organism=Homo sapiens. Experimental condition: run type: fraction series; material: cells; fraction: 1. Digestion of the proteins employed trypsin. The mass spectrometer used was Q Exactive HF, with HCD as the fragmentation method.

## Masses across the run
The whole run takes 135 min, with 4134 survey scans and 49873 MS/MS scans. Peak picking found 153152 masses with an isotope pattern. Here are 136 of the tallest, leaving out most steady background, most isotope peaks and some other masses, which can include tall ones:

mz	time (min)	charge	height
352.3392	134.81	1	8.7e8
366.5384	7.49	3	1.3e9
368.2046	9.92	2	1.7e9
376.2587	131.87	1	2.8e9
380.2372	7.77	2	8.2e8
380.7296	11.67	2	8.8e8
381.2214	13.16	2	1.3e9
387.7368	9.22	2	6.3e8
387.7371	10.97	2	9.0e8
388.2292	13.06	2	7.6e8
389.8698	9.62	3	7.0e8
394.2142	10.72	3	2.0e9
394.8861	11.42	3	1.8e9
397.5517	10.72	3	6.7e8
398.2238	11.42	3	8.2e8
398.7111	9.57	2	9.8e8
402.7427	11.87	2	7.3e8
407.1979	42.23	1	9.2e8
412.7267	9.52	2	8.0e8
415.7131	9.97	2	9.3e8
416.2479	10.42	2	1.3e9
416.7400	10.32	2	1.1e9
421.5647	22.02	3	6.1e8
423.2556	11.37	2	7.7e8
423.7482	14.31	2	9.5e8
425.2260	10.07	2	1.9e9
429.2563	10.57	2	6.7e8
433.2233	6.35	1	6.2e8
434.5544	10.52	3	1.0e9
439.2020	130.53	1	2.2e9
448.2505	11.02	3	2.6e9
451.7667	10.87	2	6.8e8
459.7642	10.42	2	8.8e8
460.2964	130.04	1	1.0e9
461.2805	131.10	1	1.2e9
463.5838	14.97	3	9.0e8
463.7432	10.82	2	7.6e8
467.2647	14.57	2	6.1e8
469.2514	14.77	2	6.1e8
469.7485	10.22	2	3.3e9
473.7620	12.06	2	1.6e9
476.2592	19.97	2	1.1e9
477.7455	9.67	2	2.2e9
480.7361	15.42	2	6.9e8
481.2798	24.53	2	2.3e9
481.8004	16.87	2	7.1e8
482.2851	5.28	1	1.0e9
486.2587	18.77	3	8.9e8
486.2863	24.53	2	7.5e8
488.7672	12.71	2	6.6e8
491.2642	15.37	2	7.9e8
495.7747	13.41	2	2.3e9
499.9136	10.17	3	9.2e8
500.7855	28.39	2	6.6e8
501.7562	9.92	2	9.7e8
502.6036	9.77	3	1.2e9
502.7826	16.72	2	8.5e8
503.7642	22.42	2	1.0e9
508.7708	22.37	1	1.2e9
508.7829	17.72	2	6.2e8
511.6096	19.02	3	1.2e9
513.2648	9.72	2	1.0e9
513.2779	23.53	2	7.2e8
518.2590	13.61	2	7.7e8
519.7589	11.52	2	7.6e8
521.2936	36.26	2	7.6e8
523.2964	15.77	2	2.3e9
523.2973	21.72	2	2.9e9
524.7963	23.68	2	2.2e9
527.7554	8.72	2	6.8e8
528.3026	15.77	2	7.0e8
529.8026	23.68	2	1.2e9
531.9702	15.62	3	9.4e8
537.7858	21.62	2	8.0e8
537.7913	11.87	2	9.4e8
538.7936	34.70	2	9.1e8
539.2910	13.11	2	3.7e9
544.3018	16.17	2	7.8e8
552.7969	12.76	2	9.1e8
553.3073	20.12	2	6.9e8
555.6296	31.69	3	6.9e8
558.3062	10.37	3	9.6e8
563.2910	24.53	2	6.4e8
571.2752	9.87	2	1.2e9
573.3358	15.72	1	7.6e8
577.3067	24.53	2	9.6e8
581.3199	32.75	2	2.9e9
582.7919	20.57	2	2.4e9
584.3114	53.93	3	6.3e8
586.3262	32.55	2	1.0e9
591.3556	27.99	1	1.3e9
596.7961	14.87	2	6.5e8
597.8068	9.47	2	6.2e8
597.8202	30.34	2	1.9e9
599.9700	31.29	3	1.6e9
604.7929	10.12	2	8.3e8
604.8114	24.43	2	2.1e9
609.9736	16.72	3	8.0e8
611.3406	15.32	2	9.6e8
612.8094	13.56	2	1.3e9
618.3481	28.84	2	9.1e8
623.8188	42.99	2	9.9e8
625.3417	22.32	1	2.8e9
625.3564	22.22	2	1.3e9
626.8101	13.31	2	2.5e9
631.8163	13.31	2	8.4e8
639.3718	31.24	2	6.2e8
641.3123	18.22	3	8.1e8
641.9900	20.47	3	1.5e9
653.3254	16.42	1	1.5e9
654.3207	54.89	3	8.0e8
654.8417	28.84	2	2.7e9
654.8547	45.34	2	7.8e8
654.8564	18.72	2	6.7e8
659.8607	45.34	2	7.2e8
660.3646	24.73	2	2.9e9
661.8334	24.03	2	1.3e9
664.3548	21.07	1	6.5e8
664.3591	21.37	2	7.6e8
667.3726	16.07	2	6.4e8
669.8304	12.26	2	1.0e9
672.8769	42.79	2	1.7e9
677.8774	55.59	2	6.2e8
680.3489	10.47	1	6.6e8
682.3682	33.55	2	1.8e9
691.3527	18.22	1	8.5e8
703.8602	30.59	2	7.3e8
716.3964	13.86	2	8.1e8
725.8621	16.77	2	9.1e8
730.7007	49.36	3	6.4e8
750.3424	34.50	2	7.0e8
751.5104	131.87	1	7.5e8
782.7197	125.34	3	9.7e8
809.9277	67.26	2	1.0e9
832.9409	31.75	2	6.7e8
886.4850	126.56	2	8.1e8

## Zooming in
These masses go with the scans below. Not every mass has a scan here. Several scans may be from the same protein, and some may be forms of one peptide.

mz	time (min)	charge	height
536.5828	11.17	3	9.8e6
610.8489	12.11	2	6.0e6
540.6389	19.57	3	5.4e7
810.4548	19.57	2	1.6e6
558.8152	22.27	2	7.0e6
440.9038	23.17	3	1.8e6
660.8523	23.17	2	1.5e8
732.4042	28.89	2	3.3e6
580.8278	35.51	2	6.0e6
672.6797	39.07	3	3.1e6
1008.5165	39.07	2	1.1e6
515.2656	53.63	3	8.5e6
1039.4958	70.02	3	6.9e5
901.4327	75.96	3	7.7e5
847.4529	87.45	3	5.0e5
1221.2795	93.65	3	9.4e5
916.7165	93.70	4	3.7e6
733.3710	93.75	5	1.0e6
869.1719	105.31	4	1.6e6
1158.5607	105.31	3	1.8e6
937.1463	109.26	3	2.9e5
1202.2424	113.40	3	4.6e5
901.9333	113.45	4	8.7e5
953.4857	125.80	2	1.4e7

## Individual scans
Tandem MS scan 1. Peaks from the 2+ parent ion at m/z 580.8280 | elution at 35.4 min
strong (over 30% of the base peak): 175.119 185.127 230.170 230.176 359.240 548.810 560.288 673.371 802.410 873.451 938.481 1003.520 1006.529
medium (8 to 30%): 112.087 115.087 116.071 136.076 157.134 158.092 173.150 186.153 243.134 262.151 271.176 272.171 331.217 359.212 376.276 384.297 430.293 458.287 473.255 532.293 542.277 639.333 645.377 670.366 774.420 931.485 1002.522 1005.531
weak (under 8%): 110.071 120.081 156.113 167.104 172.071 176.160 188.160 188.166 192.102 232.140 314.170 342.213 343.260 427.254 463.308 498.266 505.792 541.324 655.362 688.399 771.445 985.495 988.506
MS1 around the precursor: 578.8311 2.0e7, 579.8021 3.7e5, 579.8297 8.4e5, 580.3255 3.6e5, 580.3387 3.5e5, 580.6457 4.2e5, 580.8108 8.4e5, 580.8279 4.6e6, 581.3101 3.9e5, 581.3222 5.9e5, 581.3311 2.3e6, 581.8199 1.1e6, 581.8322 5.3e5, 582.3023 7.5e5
Putative IDs:
* (+229.16)-ENSLEAIR	almost certain
Source protein: CAP-Gly domain-containing linker protein 1 (CLIP1, P30622)
Ions assigned:
175.12: y1+ +R
359.24: y3+ +AI
688.40: y6+ +SLE
359.21: b1+ +(+229.16)-E
473.26: b2+ +N
560.29: b3+ +S
673.37: b4+ +L
802.41: b5+ +E
873.45: b6+ +A
158.09: y1-NH3+
271.18: y2-NH3+
342.21: y3-NH3+
542.28: b3-H2O+
655.36: b4-H2O+
331.22: a1+
532.29: a3+
645.38: a4+
774.42: a5+
314.17: int. LEA
427.25: int. LEAI
112.09: R-NH3 immonium
230.17: tag ion

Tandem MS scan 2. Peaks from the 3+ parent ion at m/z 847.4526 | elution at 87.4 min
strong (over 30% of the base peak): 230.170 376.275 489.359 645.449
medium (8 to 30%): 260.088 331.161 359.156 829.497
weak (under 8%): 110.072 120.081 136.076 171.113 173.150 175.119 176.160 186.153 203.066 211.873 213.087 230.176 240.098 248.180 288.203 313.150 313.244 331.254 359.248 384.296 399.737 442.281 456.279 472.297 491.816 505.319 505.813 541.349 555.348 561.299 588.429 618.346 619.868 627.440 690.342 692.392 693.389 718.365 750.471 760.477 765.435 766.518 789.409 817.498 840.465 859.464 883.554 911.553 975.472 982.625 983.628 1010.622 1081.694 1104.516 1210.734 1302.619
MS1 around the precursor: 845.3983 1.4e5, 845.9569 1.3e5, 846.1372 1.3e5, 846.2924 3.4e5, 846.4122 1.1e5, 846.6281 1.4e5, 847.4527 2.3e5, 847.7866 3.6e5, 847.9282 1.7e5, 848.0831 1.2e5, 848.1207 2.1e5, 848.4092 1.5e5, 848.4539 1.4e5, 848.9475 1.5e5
Putative IDs:
* (+229.16)-DRLPSIVVEPTEGEVESGELR	highly likely
Source protein: Protein LBH (LBH, Q53QV2)
Ions assigned:
175.12: y1+ +R
288.20: y2+ +L
561.30: y5+ +SGE
690.34: y6+ +E
789.41: y7+ +V
975.47: y9+ +GE
1104.52: y10+ +E
1302.62: y12+ +PT
399.74: b5++
911.55: b6+ +I
456.28: b6++
1010.62: b7+ +V
505.81: b7++
555.35: b8++ +V
619.87: b9++ +E
883.55: a6+
982.63: a7+
230.17: tag ion
983.63: a7+ iso1

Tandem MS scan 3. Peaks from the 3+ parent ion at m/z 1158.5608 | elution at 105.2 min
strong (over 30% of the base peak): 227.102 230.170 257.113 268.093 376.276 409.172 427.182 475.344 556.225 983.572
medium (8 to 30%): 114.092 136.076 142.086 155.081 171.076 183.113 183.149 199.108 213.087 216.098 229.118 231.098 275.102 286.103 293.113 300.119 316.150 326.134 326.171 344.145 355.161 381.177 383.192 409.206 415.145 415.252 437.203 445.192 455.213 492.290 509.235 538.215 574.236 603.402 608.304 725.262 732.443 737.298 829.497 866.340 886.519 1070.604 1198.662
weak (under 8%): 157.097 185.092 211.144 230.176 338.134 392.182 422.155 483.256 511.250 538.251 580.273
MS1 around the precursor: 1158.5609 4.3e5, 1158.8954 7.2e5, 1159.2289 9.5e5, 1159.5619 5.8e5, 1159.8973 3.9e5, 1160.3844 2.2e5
Putative IDs:
* (+42.01)-VDSTEYEVASQPEVETSPLGDGASPGPEQVK(+229.16)	almost certain
Source protein: Y+L amino acid transporter 1 (SLC7A7, Q9UM01)
Ions assigned:
376.28: y1+ +K(+229.16)
475.34: y2+ +V
603.40: y3+ +Q
732.44: y4+ +E
829.50: y5+ +P
415.25: y5++
886.52: y6+ +G
983.57: y7+ +P
492.29: y7++
1070.60: y8+ +S
1198.66: y10+ +GA
142.09: b1+ +(+42.01)-V
257.11: b2+ +D
344.15: b3+ +S
445.19: b4+ +T
574.24: b5+ +E
737.30: b6+ +Y
866.34: b7+ +E
326.13: b3-H2O+
427.18: b4-H2O+
556.23: b5-H2O+
114.09: a1+
229.12: a2+
316.15: a3+
155.08: int. PG
157.10: int. SP-CO
183.15: int. PL-CO
185.09: int. SP
199.11: int. PE-CO
211.14: int. PL
213.09: int. TE-H2O
216.10: int. SQ
227.10: int. PE
231.10: int. TE
275.10: int. EY-H2O
293.11: int. EY
326.17: int. PEV
355.16: int. QPE
381.18: int. PGPE
383.19: int. PLGD
392.18: int. YEV
422.16: int. EYE
455.21: int. PEVE
509.24: int. PGPEQ
511.25: int. PLGDGA
608.30: int. PGPEQV
136.08: Y immonium
230.17: tag ion

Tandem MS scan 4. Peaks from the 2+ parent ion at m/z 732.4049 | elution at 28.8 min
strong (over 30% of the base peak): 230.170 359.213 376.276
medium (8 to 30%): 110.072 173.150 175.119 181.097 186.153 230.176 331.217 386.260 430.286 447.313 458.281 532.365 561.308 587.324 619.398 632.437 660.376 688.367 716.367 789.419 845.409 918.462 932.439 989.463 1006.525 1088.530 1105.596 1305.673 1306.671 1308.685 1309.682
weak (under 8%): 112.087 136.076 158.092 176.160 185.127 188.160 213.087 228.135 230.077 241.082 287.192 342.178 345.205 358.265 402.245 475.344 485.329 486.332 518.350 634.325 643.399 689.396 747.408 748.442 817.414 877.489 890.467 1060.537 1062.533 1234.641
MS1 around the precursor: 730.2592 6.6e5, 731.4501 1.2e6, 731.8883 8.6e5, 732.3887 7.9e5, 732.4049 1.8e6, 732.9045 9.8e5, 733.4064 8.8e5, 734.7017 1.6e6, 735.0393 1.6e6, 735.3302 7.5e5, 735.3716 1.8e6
Putative IDs:
* (+229.16)-EVEEESGVK(+229.16)	almost certain
Source protein: NAD-capped RNA hydrolase NUDT12 (NUDT12, Q9BQG2)
Ions assigned:
376.28: y1+ +K(+229.16)
475.34: y2+ +V
532.37: y3+ +G
619.40: y4+ +S
748.44: y5+ +E
877.49: y6+ +E
1006.53: y7+ +E
1105.60: y8+ +V
359.21: b1+ +(+229.16)-E
458.28: b2+ +V
587.32: b3+ +E
716.37: b4+ +E
845.41: b5+ +E
932.44: b6+ +S
989.46: b7+ +G
1088.53: b8+ +V
358.27: y1-H2O+
331.22: a1+
430.29: a2+
688.37: a4+
817.41: a5+
1060.54: a8+
230.17: tag ion

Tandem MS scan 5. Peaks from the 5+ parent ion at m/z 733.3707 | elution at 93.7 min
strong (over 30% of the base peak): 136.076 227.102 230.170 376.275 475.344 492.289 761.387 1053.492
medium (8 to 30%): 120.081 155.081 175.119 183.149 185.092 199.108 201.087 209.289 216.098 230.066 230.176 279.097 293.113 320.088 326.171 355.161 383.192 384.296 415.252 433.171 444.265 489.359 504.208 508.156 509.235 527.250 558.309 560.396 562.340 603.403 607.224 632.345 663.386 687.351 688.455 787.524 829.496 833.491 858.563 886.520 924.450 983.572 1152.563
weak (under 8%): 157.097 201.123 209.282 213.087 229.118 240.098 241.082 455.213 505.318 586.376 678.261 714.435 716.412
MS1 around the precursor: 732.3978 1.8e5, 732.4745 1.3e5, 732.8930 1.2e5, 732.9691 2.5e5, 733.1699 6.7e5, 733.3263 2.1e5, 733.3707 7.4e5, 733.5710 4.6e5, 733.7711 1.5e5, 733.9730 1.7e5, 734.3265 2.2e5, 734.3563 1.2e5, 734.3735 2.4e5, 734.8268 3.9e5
Putative IDs:
* (+229.16)-VDSTEYEVASQPEVETSPLGDGASPGPEQVK(+229.16) at M+2	highly likely
Source protein: Y+L amino acid transporter 1 (SLC7A7, Q9UM01)
Ions assigned:
376.28: y1+ +K(+229.16)
475.34: y2+ +V
603.40: y3+ +Q
829.50: y5+ +PE
415.25: y5++
886.52: y6+ +G
983.57: y7+ +P
492.29: y7++
444.27: b2+ +(+229.16)-VD
632.35: b4+ +ST
761.39: b5+ +E
924.45: b6+ +Y
1053.49: b7+ +E
1152.56: b8+ +V
586.38: y3-NH3+
714.44: y4-H2O+
155.08: int. PG
157.10: int. SP-CO
185.09: int. SP
199.11: int. PE-CO
201.12: int. EV-CO
216.10: int. SQ
227.10: int. PE
229.12: int. EV
293.11: int. EY
326.17: int. PEV
355.16: int. QPE
383.19: int. PLGD
455.21: int. PEVE
509.24: int. PGPEQ
136.08: Y immonium
230.17: tag ion

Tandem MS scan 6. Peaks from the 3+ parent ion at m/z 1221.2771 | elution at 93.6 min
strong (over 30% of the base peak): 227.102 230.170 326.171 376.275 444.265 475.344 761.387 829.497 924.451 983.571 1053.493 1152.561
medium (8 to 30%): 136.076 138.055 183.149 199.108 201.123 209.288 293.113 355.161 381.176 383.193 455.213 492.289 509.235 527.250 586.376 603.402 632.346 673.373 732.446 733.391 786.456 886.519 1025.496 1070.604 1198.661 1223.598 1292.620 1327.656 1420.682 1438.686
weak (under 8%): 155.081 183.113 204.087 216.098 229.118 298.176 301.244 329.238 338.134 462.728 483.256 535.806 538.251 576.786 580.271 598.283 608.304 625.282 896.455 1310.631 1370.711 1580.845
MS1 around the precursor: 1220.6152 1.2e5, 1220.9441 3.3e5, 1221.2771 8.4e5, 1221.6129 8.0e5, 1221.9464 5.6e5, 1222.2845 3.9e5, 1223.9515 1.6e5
Putative IDs:
* (+229.16)-VDSTEYEVASQPEVETSPLGDGASPGPEQVK(+229.16) at M+1	almost certain
Source protein: Y+L amino acid transporter 1 (SLC7A7, Q9UM01)
Ions assigned:
376.28: y1+ +K(+229.16)
475.34: y2+ +V
603.40: y3+ +Q
732.45: y4+ +E
829.50: y5+ +P
886.52: y6+ +G
983.57: y7+ +P
492.29: y7++
1070.60: y8+ +S
535.81: y8++
1198.66: y10+ +GA
1370.71: y12+ +GD
1580.85: y14+ +PL
329.24: b1+ +(+229.16)-V
444.27: b2+ +D
632.35: b4+ +ST
761.39: b5+ +E
924.45: b6+ +Y
1053.49: b7+ +E
1152.56: b8+ +V
1223.60: b9+ +A
1310.63: b10+ +S
1438.69: b11+ +Q
586.38: y3-NH3+
733.39: y13-H2O++
1292.62: b10-H2O+
1420.68: b11-H2O+
301.24: a1+
896.46: a6+
1025.50: a7+
155.08: int. PG
199.11: int. PE-CO
201.12: int. EV-CO
216.10: int. SQ
227.10: int. PE
229.12: int. EV
293.11: int. EY
298.18: int. SPL
326.17: int. PEV
355.16: int. QPE
381.18: int. PGPE
383.19: int. PLGD
455.21: int. PEVE
509.24: int. PGPEQ
608.30: int. PGPEQV
136.08: Y immonium
230.17: tag ion

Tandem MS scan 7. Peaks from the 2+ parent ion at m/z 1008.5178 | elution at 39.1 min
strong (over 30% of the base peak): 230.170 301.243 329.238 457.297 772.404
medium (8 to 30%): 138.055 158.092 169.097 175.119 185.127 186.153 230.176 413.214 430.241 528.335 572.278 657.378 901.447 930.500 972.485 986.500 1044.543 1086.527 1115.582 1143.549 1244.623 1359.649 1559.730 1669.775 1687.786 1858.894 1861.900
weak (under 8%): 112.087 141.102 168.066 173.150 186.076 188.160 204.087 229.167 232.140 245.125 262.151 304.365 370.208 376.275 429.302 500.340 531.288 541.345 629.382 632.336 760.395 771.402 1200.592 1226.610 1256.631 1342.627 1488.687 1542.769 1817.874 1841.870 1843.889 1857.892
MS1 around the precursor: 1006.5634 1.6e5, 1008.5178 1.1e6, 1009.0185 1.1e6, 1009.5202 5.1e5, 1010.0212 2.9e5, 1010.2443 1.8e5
Putative IDs:
* (+229.16)-VQAEDEANGLQTTPASR	almost certain
Source protein: CAP-Gly domain-containing linker protein 1 (CLIP1, P30622)
Ions assigned:
175.12: y1+ +R
262.15: y2+ +S
430.24: y4+ +PA
531.29: y5+ +T
632.34: y6+ +T
760.40: y7+ +Q
930.50: y9+ +GL
1044.54: y10+ +N
1115.58: y11+ +A
1244.62: y12+ +E
1359.65: y13+ +D
1488.69: y14+ +E
1559.73: y15+ +A
1687.79: y16+ +Q
329.24: b1+ +(+229.16)-V
457.30: b2+ +Q
528.34: b3+ +A
657.38: b4+ +E
772.40: b5+ +D
901.45: b6+ +E
972.49: b7+ +A
1086.53: b8+ +N
1143.55: b9+ +G
1256.63: b10+ +L
158.09: y1-NH3+
245.13: y2-NH3+
413.21: y4-NH3+
1226.61: y12-H2O+
1342.63: y13-NH3+
1669.78: y16-H2O+
301.24: a1+
429.30: a2+
500.34: a3+
629.38: a4+
141.10: int. PA-CO
169.10: int. PA
112.09: R-NH3 immonium
230.17: tag ion

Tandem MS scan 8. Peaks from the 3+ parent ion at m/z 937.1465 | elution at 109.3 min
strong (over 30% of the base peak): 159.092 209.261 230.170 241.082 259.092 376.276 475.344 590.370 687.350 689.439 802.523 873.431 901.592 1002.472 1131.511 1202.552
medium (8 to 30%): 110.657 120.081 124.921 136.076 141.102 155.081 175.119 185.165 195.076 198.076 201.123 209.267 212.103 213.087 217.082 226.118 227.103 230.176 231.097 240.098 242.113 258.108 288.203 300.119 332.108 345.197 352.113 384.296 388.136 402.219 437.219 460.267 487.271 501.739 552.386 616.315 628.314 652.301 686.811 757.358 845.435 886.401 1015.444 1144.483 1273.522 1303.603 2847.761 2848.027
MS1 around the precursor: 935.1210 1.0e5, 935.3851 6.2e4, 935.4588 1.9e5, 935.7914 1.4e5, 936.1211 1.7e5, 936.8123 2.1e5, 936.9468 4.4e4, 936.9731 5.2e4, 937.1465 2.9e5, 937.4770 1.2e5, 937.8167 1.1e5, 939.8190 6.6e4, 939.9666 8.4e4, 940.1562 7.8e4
Putative IDs:
* (+229.16)-EQEAWEEATSEDSSVVIVDVK(+229.16) at M+1	almost certain
Source protein: TP53-binding protein 1 (TP53BP1, Q12888)
Ions assigned:
376.28: y1+ +K(+229.16)
475.34: y2+ +V
590.37: y3+ +D
689.44: y4+ +V
802.52: y5+ +I
901.59: y6+ +V
487.27: b2+ +(+229.16)-EQ
616.32: b3+ +E
687.35: b4+ +A
873.43: b5+ +W
1002.47: b6+ +E
1131.51: b7+ +E
1202.55: b8+ +A
1303.60: b9+ +T
845.44: a5+
217.08: int. SE
231.10: int. EE-CO
240.10: int. QE-H2O
241.08: int. EE-H2O
258.11: int. QE
259.09: int. EE
332.11: int. SED
159.09: W immonium
230.17: tag ion

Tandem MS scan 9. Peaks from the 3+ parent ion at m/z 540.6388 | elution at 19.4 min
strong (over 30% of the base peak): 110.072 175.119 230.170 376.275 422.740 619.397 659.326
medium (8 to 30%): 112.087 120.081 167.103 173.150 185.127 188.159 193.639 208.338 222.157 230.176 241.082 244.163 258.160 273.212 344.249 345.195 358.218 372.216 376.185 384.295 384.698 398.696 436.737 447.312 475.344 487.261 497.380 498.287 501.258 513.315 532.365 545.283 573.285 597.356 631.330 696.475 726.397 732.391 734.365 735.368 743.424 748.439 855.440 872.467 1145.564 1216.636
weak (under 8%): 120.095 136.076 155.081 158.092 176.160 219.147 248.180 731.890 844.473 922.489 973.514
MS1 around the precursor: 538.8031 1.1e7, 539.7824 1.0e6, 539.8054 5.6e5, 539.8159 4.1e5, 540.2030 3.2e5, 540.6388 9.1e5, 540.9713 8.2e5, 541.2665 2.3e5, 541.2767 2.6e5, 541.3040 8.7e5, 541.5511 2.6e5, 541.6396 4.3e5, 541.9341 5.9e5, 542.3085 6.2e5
Relative to scan 4, the neutral mass is about 156.10 Da heavier. Recurring here: that scan's y1+, y2+, y3+, y4+ and y5+. Shifted by that mass: scan 4's b3+ to 743.42 (b4+ here), b4+ to 872.47 (b5+ here), b7+ to 1145.56 (b8+ here).
Putative IDs:
* (+229.16)-REVEEESGVK(+229.16)	almost certain
Source protein: NAD-capped RNA hydrolase NUDT12 (NUDT12, Q9BQG2)
Ions assigned:
376.28: y1+ +K(+229.16)
475.34: y2+ +V
532.37: y3+ +G
619.40: y4+ +S
748.44: y5+ +E
193.64: b1++ +(+229.16)-R
258.16: b2++ +E
743.42: b4+ +VE
372.22: b4++
872.47: b5+ +E
436.74: b5++
501.26: b6++ +E
1145.56: b8+ +SG
573.29: b8++
1216.64: y9-H2O+
498.29: b2-NH3+
597.36: b3-NH3+
726.40: b4-NH3+
855.44: b5-NH3+
844.47: a5+
112.09: R-NH3 immonium
230.17: tag ion

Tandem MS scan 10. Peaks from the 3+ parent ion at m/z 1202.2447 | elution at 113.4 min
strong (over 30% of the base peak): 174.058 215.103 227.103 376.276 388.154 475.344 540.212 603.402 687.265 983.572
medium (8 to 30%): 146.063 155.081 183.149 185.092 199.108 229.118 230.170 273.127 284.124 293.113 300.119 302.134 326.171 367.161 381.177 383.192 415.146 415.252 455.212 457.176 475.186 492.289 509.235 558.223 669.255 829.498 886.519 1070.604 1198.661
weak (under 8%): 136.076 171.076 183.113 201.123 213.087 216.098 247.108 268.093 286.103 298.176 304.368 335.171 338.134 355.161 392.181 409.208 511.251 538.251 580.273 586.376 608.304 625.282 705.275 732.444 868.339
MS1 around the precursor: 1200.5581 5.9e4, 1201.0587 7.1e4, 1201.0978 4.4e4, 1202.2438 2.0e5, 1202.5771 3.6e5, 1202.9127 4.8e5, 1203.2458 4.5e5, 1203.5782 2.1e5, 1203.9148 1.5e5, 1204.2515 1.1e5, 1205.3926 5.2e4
Compared with scan 3, the neutral mass is about 131.05 Da heavier. Shared peaks include that scan's y4+, y5+, y5++, y6+, y7+, y7++, y8+ and y10+. Moved by the same mass: scan 3's b3+ to 475.19 (b4+ here), b5+ to 705.28 (b6+ here), b6+ to 868.34 (b7+ here).
Putative IDs:
* (+42.01)-MVDSTEYEVASQPEVETSPLGDGASPGPEQVK(+229.16)	highly likely
Source protein: Y+L amino acid transporter 1 (SLC7A7, Q9UM01)
Ions assigned:
376.28: y1+ +K(+229.16)
475.34: y2+ +V
603.40: y3+ +Q
732.44: y4+ +E
829.50: y5+ +P
415.25: y5++
886.52: y6+ +G
983.57: y7+ +P
492.29: y7++
1070.60: y8+ +S
1198.66: y10+ +GA
174.06: b1+ +(+42.01)-M
273.13: b2+ +V
388.15: b3+ +D
475.19: b4+ +S
705.28: b6+ +TE
868.34: b7+ +Y
586.38: y3-NH3+
457.18: b4-H2O+
558.22: b5-H2O+
687.27: b6-H2O+
146.06: a1+
155.08: int. PG
185.09: int. SP
199.11: int. PE-CO
201.12: int. EV-CO
215.10: int. VD
216.10: int. SQ
227.10: int. PE
229.12: int. EV
284.12: int. GPE
293.11: int. EY
298.18: int. SPL
302.13: int. VDS
326.17: int. PEV
355.16: int. QPE
381.18: int. PGPE
383.19: int. PLGD
392.18: int. YEV
455.21: int. PEVE
509.24: int. PGPEQ
511.25: int. PLGDGA
608.30: int. PGPEQV
136.08: Y immonium
230.17: tag ion

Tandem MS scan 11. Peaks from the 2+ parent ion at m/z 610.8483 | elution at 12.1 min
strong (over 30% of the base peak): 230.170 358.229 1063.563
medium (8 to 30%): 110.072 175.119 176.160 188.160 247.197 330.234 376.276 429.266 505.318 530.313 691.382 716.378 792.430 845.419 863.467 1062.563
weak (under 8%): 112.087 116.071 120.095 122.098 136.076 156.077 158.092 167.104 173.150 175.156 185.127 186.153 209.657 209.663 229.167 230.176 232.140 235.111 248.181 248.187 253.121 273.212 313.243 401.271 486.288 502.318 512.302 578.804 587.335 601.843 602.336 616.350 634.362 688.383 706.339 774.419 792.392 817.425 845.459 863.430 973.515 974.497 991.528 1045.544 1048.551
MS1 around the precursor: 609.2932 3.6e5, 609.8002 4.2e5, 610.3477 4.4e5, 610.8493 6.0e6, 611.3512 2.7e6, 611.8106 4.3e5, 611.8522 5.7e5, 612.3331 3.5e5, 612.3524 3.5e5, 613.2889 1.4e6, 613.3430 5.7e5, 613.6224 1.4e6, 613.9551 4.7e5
Putative IDs:
* (+229.16)-QATGEEK(+229.16)	almost certain
Source protein: Transforming acidic coiled-coil-containing protein 2 (TACC2, O95359)
Ions assigned:
376.28: y1+ +K(+229.16)
505.32: y2+ +E
634.36: y3+ +E
691.38: y4+ +G
792.43: y5+ +T
863.47: y6+ +A
358.23: b1+ +(+229.16)-Q
429.27: b2+ +A
530.31: b3+ +T
587.34: b4+ +G
716.38: b5+ +E
845.42: b6+ +E
616.35: y3-H2O+
774.42: y5-H2O+
845.46: y6-H2O+
512.30: b3-H2O+
330.23: a1+
401.27: a2+
502.32: a3+
688.38: a5+
817.43: a6+
601.84: precursor-H2O++
602.34: precursor-NH3++
230.17: tag ion

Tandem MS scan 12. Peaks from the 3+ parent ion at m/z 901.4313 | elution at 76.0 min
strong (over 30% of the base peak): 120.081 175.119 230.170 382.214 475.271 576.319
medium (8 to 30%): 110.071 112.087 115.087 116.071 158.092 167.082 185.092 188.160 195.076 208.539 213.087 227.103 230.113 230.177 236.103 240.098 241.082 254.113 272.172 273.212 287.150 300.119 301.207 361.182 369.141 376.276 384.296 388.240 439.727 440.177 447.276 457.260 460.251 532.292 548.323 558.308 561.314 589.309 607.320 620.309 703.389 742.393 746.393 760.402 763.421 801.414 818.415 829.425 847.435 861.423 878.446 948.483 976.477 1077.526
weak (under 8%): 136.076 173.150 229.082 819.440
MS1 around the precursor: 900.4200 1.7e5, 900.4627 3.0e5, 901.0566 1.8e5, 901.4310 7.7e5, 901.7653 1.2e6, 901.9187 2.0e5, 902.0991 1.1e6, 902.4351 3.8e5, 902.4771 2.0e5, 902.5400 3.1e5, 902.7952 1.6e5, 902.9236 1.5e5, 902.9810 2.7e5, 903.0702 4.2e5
Putative IDs:
* (+229.16)-ASSTPSSETQEEFVDDFRVGER	almost certain
Source protein: CAP-Gly domain-containing linker protein 1 (CLIP1, P30622)
Ions assigned:
175.12: y1+ +R
361.18: y3+ +GE
460.25: y4+ +V
763.42: y6+ +FR
382.21: y6++
878.45: y7+ +D
439.73: y7++
620.31: y10++ +FVD
301.21: b1+ +(+229.16)-A
388.24: b2+ +S
475.27: b3+ +S
576.32: b4+ +T
760.40: b6+ +PS
847.44: b7+ +S
976.48: b8+ +E
1077.53: b9+ +T
158.09: y1-NH3+
746.39: y6-NH3+
861.42: y7-NH3+
457.26: b3-H2O+
558.31: b4-H2O+
742.39: b6-H2O+
829.43: b7-H2O+
273.21: a1+
447.28: a3+
548.32: a4+
819.44: a7+
948.48: a8+
167.08: int. PS-H2O
185.09: int. PS
230.11: int. TQ
112.09: R-NH3 immonium
120.08: F immonium
230.17: tag ion

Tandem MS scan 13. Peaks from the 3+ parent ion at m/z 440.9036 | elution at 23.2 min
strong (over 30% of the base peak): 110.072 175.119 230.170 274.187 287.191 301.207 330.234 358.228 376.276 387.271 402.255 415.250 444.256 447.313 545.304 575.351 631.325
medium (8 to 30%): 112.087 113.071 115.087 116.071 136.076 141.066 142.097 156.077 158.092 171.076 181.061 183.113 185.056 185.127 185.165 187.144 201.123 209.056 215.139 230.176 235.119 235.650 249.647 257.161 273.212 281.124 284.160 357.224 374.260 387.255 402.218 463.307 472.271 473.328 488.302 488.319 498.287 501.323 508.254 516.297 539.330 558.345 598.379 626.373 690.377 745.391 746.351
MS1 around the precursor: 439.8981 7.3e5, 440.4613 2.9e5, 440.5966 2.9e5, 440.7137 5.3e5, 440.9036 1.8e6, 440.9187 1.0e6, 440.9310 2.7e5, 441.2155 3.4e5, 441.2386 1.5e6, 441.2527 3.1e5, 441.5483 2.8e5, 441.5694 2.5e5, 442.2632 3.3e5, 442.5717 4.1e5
Putative IDs:
* (+229.16)-GAGTDDSTLVR	almost certain
Source protein: Annexin A7 (ANXA7, P20073)
Ions assigned:
175.12: y1+ +R
274.19: y2+ +V
387.27: y3+ +L
488.32: y4+ +T
575.35: y5+ +S
690.38: y6+ +D
287.19: b1+ +(+229.16)-G
358.23: b2+ +A
415.25: b3+ +G
516.30: b4+ +T
631.33: b5+ +D
746.35: b6+ +D
158.09: y1-NH3+
257.16: y2-NH3+
498.29: b4-H2O+
330.23: a2+
387.26: a3+
488.30: a4+
187.14: int. TL-CO
215.14: int. TL
112.09: R-NH3 immonium
230.17: tag ion

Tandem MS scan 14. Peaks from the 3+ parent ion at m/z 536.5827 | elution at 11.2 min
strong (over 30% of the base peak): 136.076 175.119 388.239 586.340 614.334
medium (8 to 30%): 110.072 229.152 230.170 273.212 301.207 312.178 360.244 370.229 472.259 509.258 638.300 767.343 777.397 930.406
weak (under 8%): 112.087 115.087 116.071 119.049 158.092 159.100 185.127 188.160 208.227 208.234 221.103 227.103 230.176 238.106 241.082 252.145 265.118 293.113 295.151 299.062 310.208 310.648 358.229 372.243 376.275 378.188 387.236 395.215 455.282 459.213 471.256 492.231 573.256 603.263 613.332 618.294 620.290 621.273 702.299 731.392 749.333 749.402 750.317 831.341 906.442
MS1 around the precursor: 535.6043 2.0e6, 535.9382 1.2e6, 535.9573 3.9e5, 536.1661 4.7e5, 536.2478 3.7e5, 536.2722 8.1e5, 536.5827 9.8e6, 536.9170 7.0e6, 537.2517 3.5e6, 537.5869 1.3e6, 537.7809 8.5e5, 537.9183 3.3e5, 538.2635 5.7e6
Putative IDs:
* (+229.16)-ASPEYEENM(+15.99)HR	almost certain
Source protein: Endoplasmic reticulum resident protein 27 (ERP27, Q96DN0)
Ions assigned:
175.12: y1+ +R
312.18: y2+ +H
459.21: y3+ +M(+15.99)
573.26: y4+ +N
702.30: y5+ +E
831.34: y6+ +E
301.21: b1+ +(+229.16)-A
388.24: b2+ +S
614.33: b4+ +PE
777.40: b5+ +Y
906.44: b6+ +E
158.09: y1-NH3+
295.15: y2-NH3+
395.22: y3-CH4SO+
509.26: y4-CH4SO+
638.30: y5-CH4SO+
767.34: y6-CH4SO+
930.41: y7-CH4SO+
370.23: b2-H2O+
273.21: a1+
360.24: a2+
586.34: a4+
749.40: a5+
227.10: int. PE
265.12: int. EY-CO
293.11: int. EY
110.07: H immonium
112.09: R-NH3 immonium
136.08: Y immonium
230.17: tag ion

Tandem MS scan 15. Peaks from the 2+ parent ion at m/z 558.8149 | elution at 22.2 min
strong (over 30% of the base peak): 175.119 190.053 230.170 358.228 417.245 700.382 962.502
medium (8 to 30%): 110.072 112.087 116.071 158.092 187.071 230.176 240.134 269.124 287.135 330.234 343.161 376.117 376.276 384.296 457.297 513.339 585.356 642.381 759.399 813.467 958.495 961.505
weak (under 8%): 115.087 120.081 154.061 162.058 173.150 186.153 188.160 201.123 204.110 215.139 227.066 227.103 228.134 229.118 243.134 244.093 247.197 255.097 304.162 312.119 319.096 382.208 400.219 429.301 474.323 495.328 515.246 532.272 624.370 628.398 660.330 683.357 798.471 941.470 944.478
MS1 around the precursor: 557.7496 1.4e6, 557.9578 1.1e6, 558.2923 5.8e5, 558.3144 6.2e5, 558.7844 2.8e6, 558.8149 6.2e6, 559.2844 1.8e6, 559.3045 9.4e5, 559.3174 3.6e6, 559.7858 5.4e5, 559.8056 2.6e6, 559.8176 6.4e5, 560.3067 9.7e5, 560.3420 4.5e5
Putative IDs:
* (+229.16)-QVQDLER	almost certain
Source protein: Regulator of nonsense transcripts 2 (UPF2, Q9HAU5)
Ions assigned:
175.12: y1+ +R
304.16: y2+ +E
417.25: y3+ +L
532.27: y4+ +D
660.33: y5+ +Q
759.40: y6+ +V
358.23: b1+ +(+229.16)-Q
457.30: b2+ +V
585.36: b3+ +Q
700.38: b4+ +D
813.47: b5+ +L
158.09: y1-NH3+
287.14: y2-NH3+
400.22: y3-NH3+
515.25: y4-NH3+
683.36: b4-NH3+
330.23: a1+
429.30: a2+
201.12: int. DL-CO
215.14: int. LE-CO
228.13: int. VQ
229.12: int. DL
243.13: int. LE
244.09: int. QD
343.16: int. VQD
112.09: R-NH3 immonium
230.17: tag ion

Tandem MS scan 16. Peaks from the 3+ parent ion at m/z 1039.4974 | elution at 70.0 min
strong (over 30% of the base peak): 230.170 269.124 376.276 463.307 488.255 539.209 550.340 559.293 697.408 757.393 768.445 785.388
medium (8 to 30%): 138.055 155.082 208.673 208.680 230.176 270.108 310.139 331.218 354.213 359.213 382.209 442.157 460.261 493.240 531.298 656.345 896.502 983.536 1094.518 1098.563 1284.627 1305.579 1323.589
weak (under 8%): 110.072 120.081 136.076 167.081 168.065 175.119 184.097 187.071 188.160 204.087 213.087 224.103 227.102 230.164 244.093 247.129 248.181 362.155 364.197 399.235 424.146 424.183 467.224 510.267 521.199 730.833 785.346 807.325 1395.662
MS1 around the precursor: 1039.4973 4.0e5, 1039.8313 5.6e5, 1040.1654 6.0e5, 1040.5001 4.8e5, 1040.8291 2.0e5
Putative IDs:
* (+229.16)-EEAPEPPDGGDPGNLQGEDSQAFSSK(+229.16)	almost certain
Source protein: Transforming acidic coiled-coil-containing protein 2 (TACC2, O95359)
Ions assigned:
376.28: y1+ +K(+229.16)
463.31: y2+ +S
550.34: y3+ +S
697.41: y4+ +F
768.45: y5+ +A
896.50: y6+ +Q
983.54: y7+ +S
1098.56: y8+ +D
1284.63: y10+ +GE
359.21: b1+ +(+229.16)-E
488.26: b2+ +E
559.29: b3+ +A
656.35: b4+ +P
785.39: b5+ +E
1094.52: b8+ +PPD
1323.59: b11+ +GGD
1395.66: y11-NH3+
1305.58: b11-H2O+
331.22: a1+
460.26: a2+
531.30: a3+
757.39: a5+
155.08: int. PG
187.07: int. GE
213.09: int. PD
227.10: int. PE
269.12: int. PGN
270.11: int. PDG
310.14: int. PPD
382.21: int. PGNL
424.18: int. PPDGG
442.16: int. PDGGD
510.27: int. PGNLQ
539.21: int. PPDGGD
120.08: F immonium
230.17: tag ion

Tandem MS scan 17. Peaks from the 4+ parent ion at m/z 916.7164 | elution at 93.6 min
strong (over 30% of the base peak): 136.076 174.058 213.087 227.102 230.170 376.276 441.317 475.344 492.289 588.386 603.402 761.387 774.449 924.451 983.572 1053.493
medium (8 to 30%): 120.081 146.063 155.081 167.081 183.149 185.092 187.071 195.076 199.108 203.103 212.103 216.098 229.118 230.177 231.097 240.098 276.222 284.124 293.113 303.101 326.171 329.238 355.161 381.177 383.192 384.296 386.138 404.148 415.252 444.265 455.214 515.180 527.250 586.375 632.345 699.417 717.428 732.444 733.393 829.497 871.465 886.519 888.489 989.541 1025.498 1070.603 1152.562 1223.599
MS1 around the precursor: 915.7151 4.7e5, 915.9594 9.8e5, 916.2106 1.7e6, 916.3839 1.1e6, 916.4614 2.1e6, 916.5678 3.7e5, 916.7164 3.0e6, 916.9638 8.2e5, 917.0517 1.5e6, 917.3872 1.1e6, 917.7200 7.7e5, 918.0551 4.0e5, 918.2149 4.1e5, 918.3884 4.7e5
Putative IDs:
* (+229.16)-VDSTEYEVASQPEVETSPLGDGASPGPEQVK(+229.16) at M+3	almost certain
Source protein: Y+L amino acid transporter 1 (SLC7A7, Q9UM01)
Ions assigned:
376.28: y1+ +K(+229.16)
475.34: y2+ +V
603.40: y3+ +Q
732.44: y4+ +E
829.50: y5+ +P
415.25: y5++
886.52: y6+ +G
983.57: y7+ +P
492.29: y7++
1070.60: y8+ +S
329.24: b1+ +(+229.16)-V
444.27: b2+ +D
632.35: b4+ +ST
761.39: b5+ +E
924.45: b6+ +Y
1053.49: b7+ +E
1152.56: b8+ +V
1223.60: b9+ +A
586.38: y3-NH3+
733.39: y13-H2O++
1025.50: a7+
155.08: int. PG
167.08: int. SP-H2O
185.09: int. SP
199.11: int. PE-CO
203.10: int. TE-CO
213.09: int. TE-H2O
216.10: int. SQ
227.10: int. PE
229.12: int. EV
231.10: int. TE
284.12: int. GPE
293.11: int. EY
326.17: int. PEV
355.16: int. QPE
381.18: int. PGPE
383.19: int. PLGD
455.21: int. PEVE
136.08: Y immonium
230.17: tag ion

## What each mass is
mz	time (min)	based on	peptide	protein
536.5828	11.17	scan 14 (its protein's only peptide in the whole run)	(+229.16)-ASPEYEENM(+15.99)HR	ERP27 (rests on one peptide)
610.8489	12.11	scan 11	(+229.16)-QATGEEK(+229.16)	TACC2
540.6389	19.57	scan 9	(+229.16)-REVEEESGVK(+229.16)	NUDT12
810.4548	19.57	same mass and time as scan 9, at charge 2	(+229.16)-REVEEESGVK(+229.16)	NUDT12
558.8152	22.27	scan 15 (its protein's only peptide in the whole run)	(+229.16)-QVQDLER	UPF2 (rests on one peptide)
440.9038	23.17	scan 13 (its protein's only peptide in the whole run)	(+229.16)-GAGTDDSTLVR	ANXA7 (rests on one peptide)
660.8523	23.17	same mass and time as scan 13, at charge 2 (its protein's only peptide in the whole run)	(+229.16)-GAGTDDSTLVR	ANXA7 (rests on one peptide)
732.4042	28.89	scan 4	(+229.16)-EVEEESGVK(+229.16)	NUDT12
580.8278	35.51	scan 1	(+229.16)-ENSLEAIR	CLIP1
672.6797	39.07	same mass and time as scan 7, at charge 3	(+229.16)-VQAEDEANGLQTTPASR	CLIP1
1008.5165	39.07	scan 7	(+229.16)-VQAEDEANGLQTTPASR	CLIP1
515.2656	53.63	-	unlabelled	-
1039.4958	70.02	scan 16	(+229.16)-EEAPEPPDGGDPGNLQGEDSQAFSSK(+229.16)	TACC2
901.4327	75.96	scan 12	(+229.16)-ASSTPSSETQEEFVDDFRVGER	CLIP1
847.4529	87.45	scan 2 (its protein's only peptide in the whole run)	(+229.16)-DRLPSIVVEPTEGEVESGELR	LBH (rests on one peptide)
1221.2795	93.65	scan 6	(+229.16)-VDSTEYEVASQPEVETSPLGDGASPGPEQVK(+229.16) at M+1	SLC7A7
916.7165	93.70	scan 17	(+229.16)-VDSTEYEVASQPEVETSPLGDGASPGPEQVK(+229.16) at M+3	SLC7A7
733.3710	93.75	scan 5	(+229.16)-VDSTEYEVASQPEVETSPLGDGASPGPEQVK(+229.16) at M+2	SLC7A7
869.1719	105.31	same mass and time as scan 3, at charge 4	(+42.01)-VDSTEYEVASQPEVETSPLGDGASPGPEQVK(+229.16)	SLC7A7
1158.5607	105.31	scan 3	(+42.01)-VDSTEYEVASQPEVETSPLGDGASPGPEQVK(+229.16)	SLC7A7
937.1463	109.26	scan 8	(+229.16)-EQEAWEEATSEDSSVVIVDVK(+229.16) at M+1	TP53BP1
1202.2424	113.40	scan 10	(+42.01)-MVDSTEYEVASQPEVETSPLGDGASPGPEQVK(+229.16)	SLC7A7
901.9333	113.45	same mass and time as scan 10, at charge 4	(+42.01)-MVDSTEYEVASQPEVETSPLGDGASPGPEQVK(+229.16)	SLC7A7
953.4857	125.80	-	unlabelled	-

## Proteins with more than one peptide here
- Scans 1, 7 and 12: 3 peptides of CAP-Gly domain-containing linker protein 1 (CLIP1, P30622). These scans cover residues 42-63, 128-144 and 707-714 of its 1438 residues.
- Scans 3, 5, 6, 10 and 17: 2 peptides of Y+L amino acid transporter 1 (SLC7A7, Q9UM01). These scans cover residues 1-32 of its 511 residues.
- Scans 4 and 9: 2 peptides of NAD-capped RNA hydrolase NUDT12 (NUDT12, Q9BQG2). These scans cover residues 369-378 of its 462 residues.
- Scans 11 and 16: 2 peptides of Transforming acidic coiled-coil-containing protein 2 (TACC2, O95359). These scans cover residues 580-605 and 1340-1346 of its 2948 residues.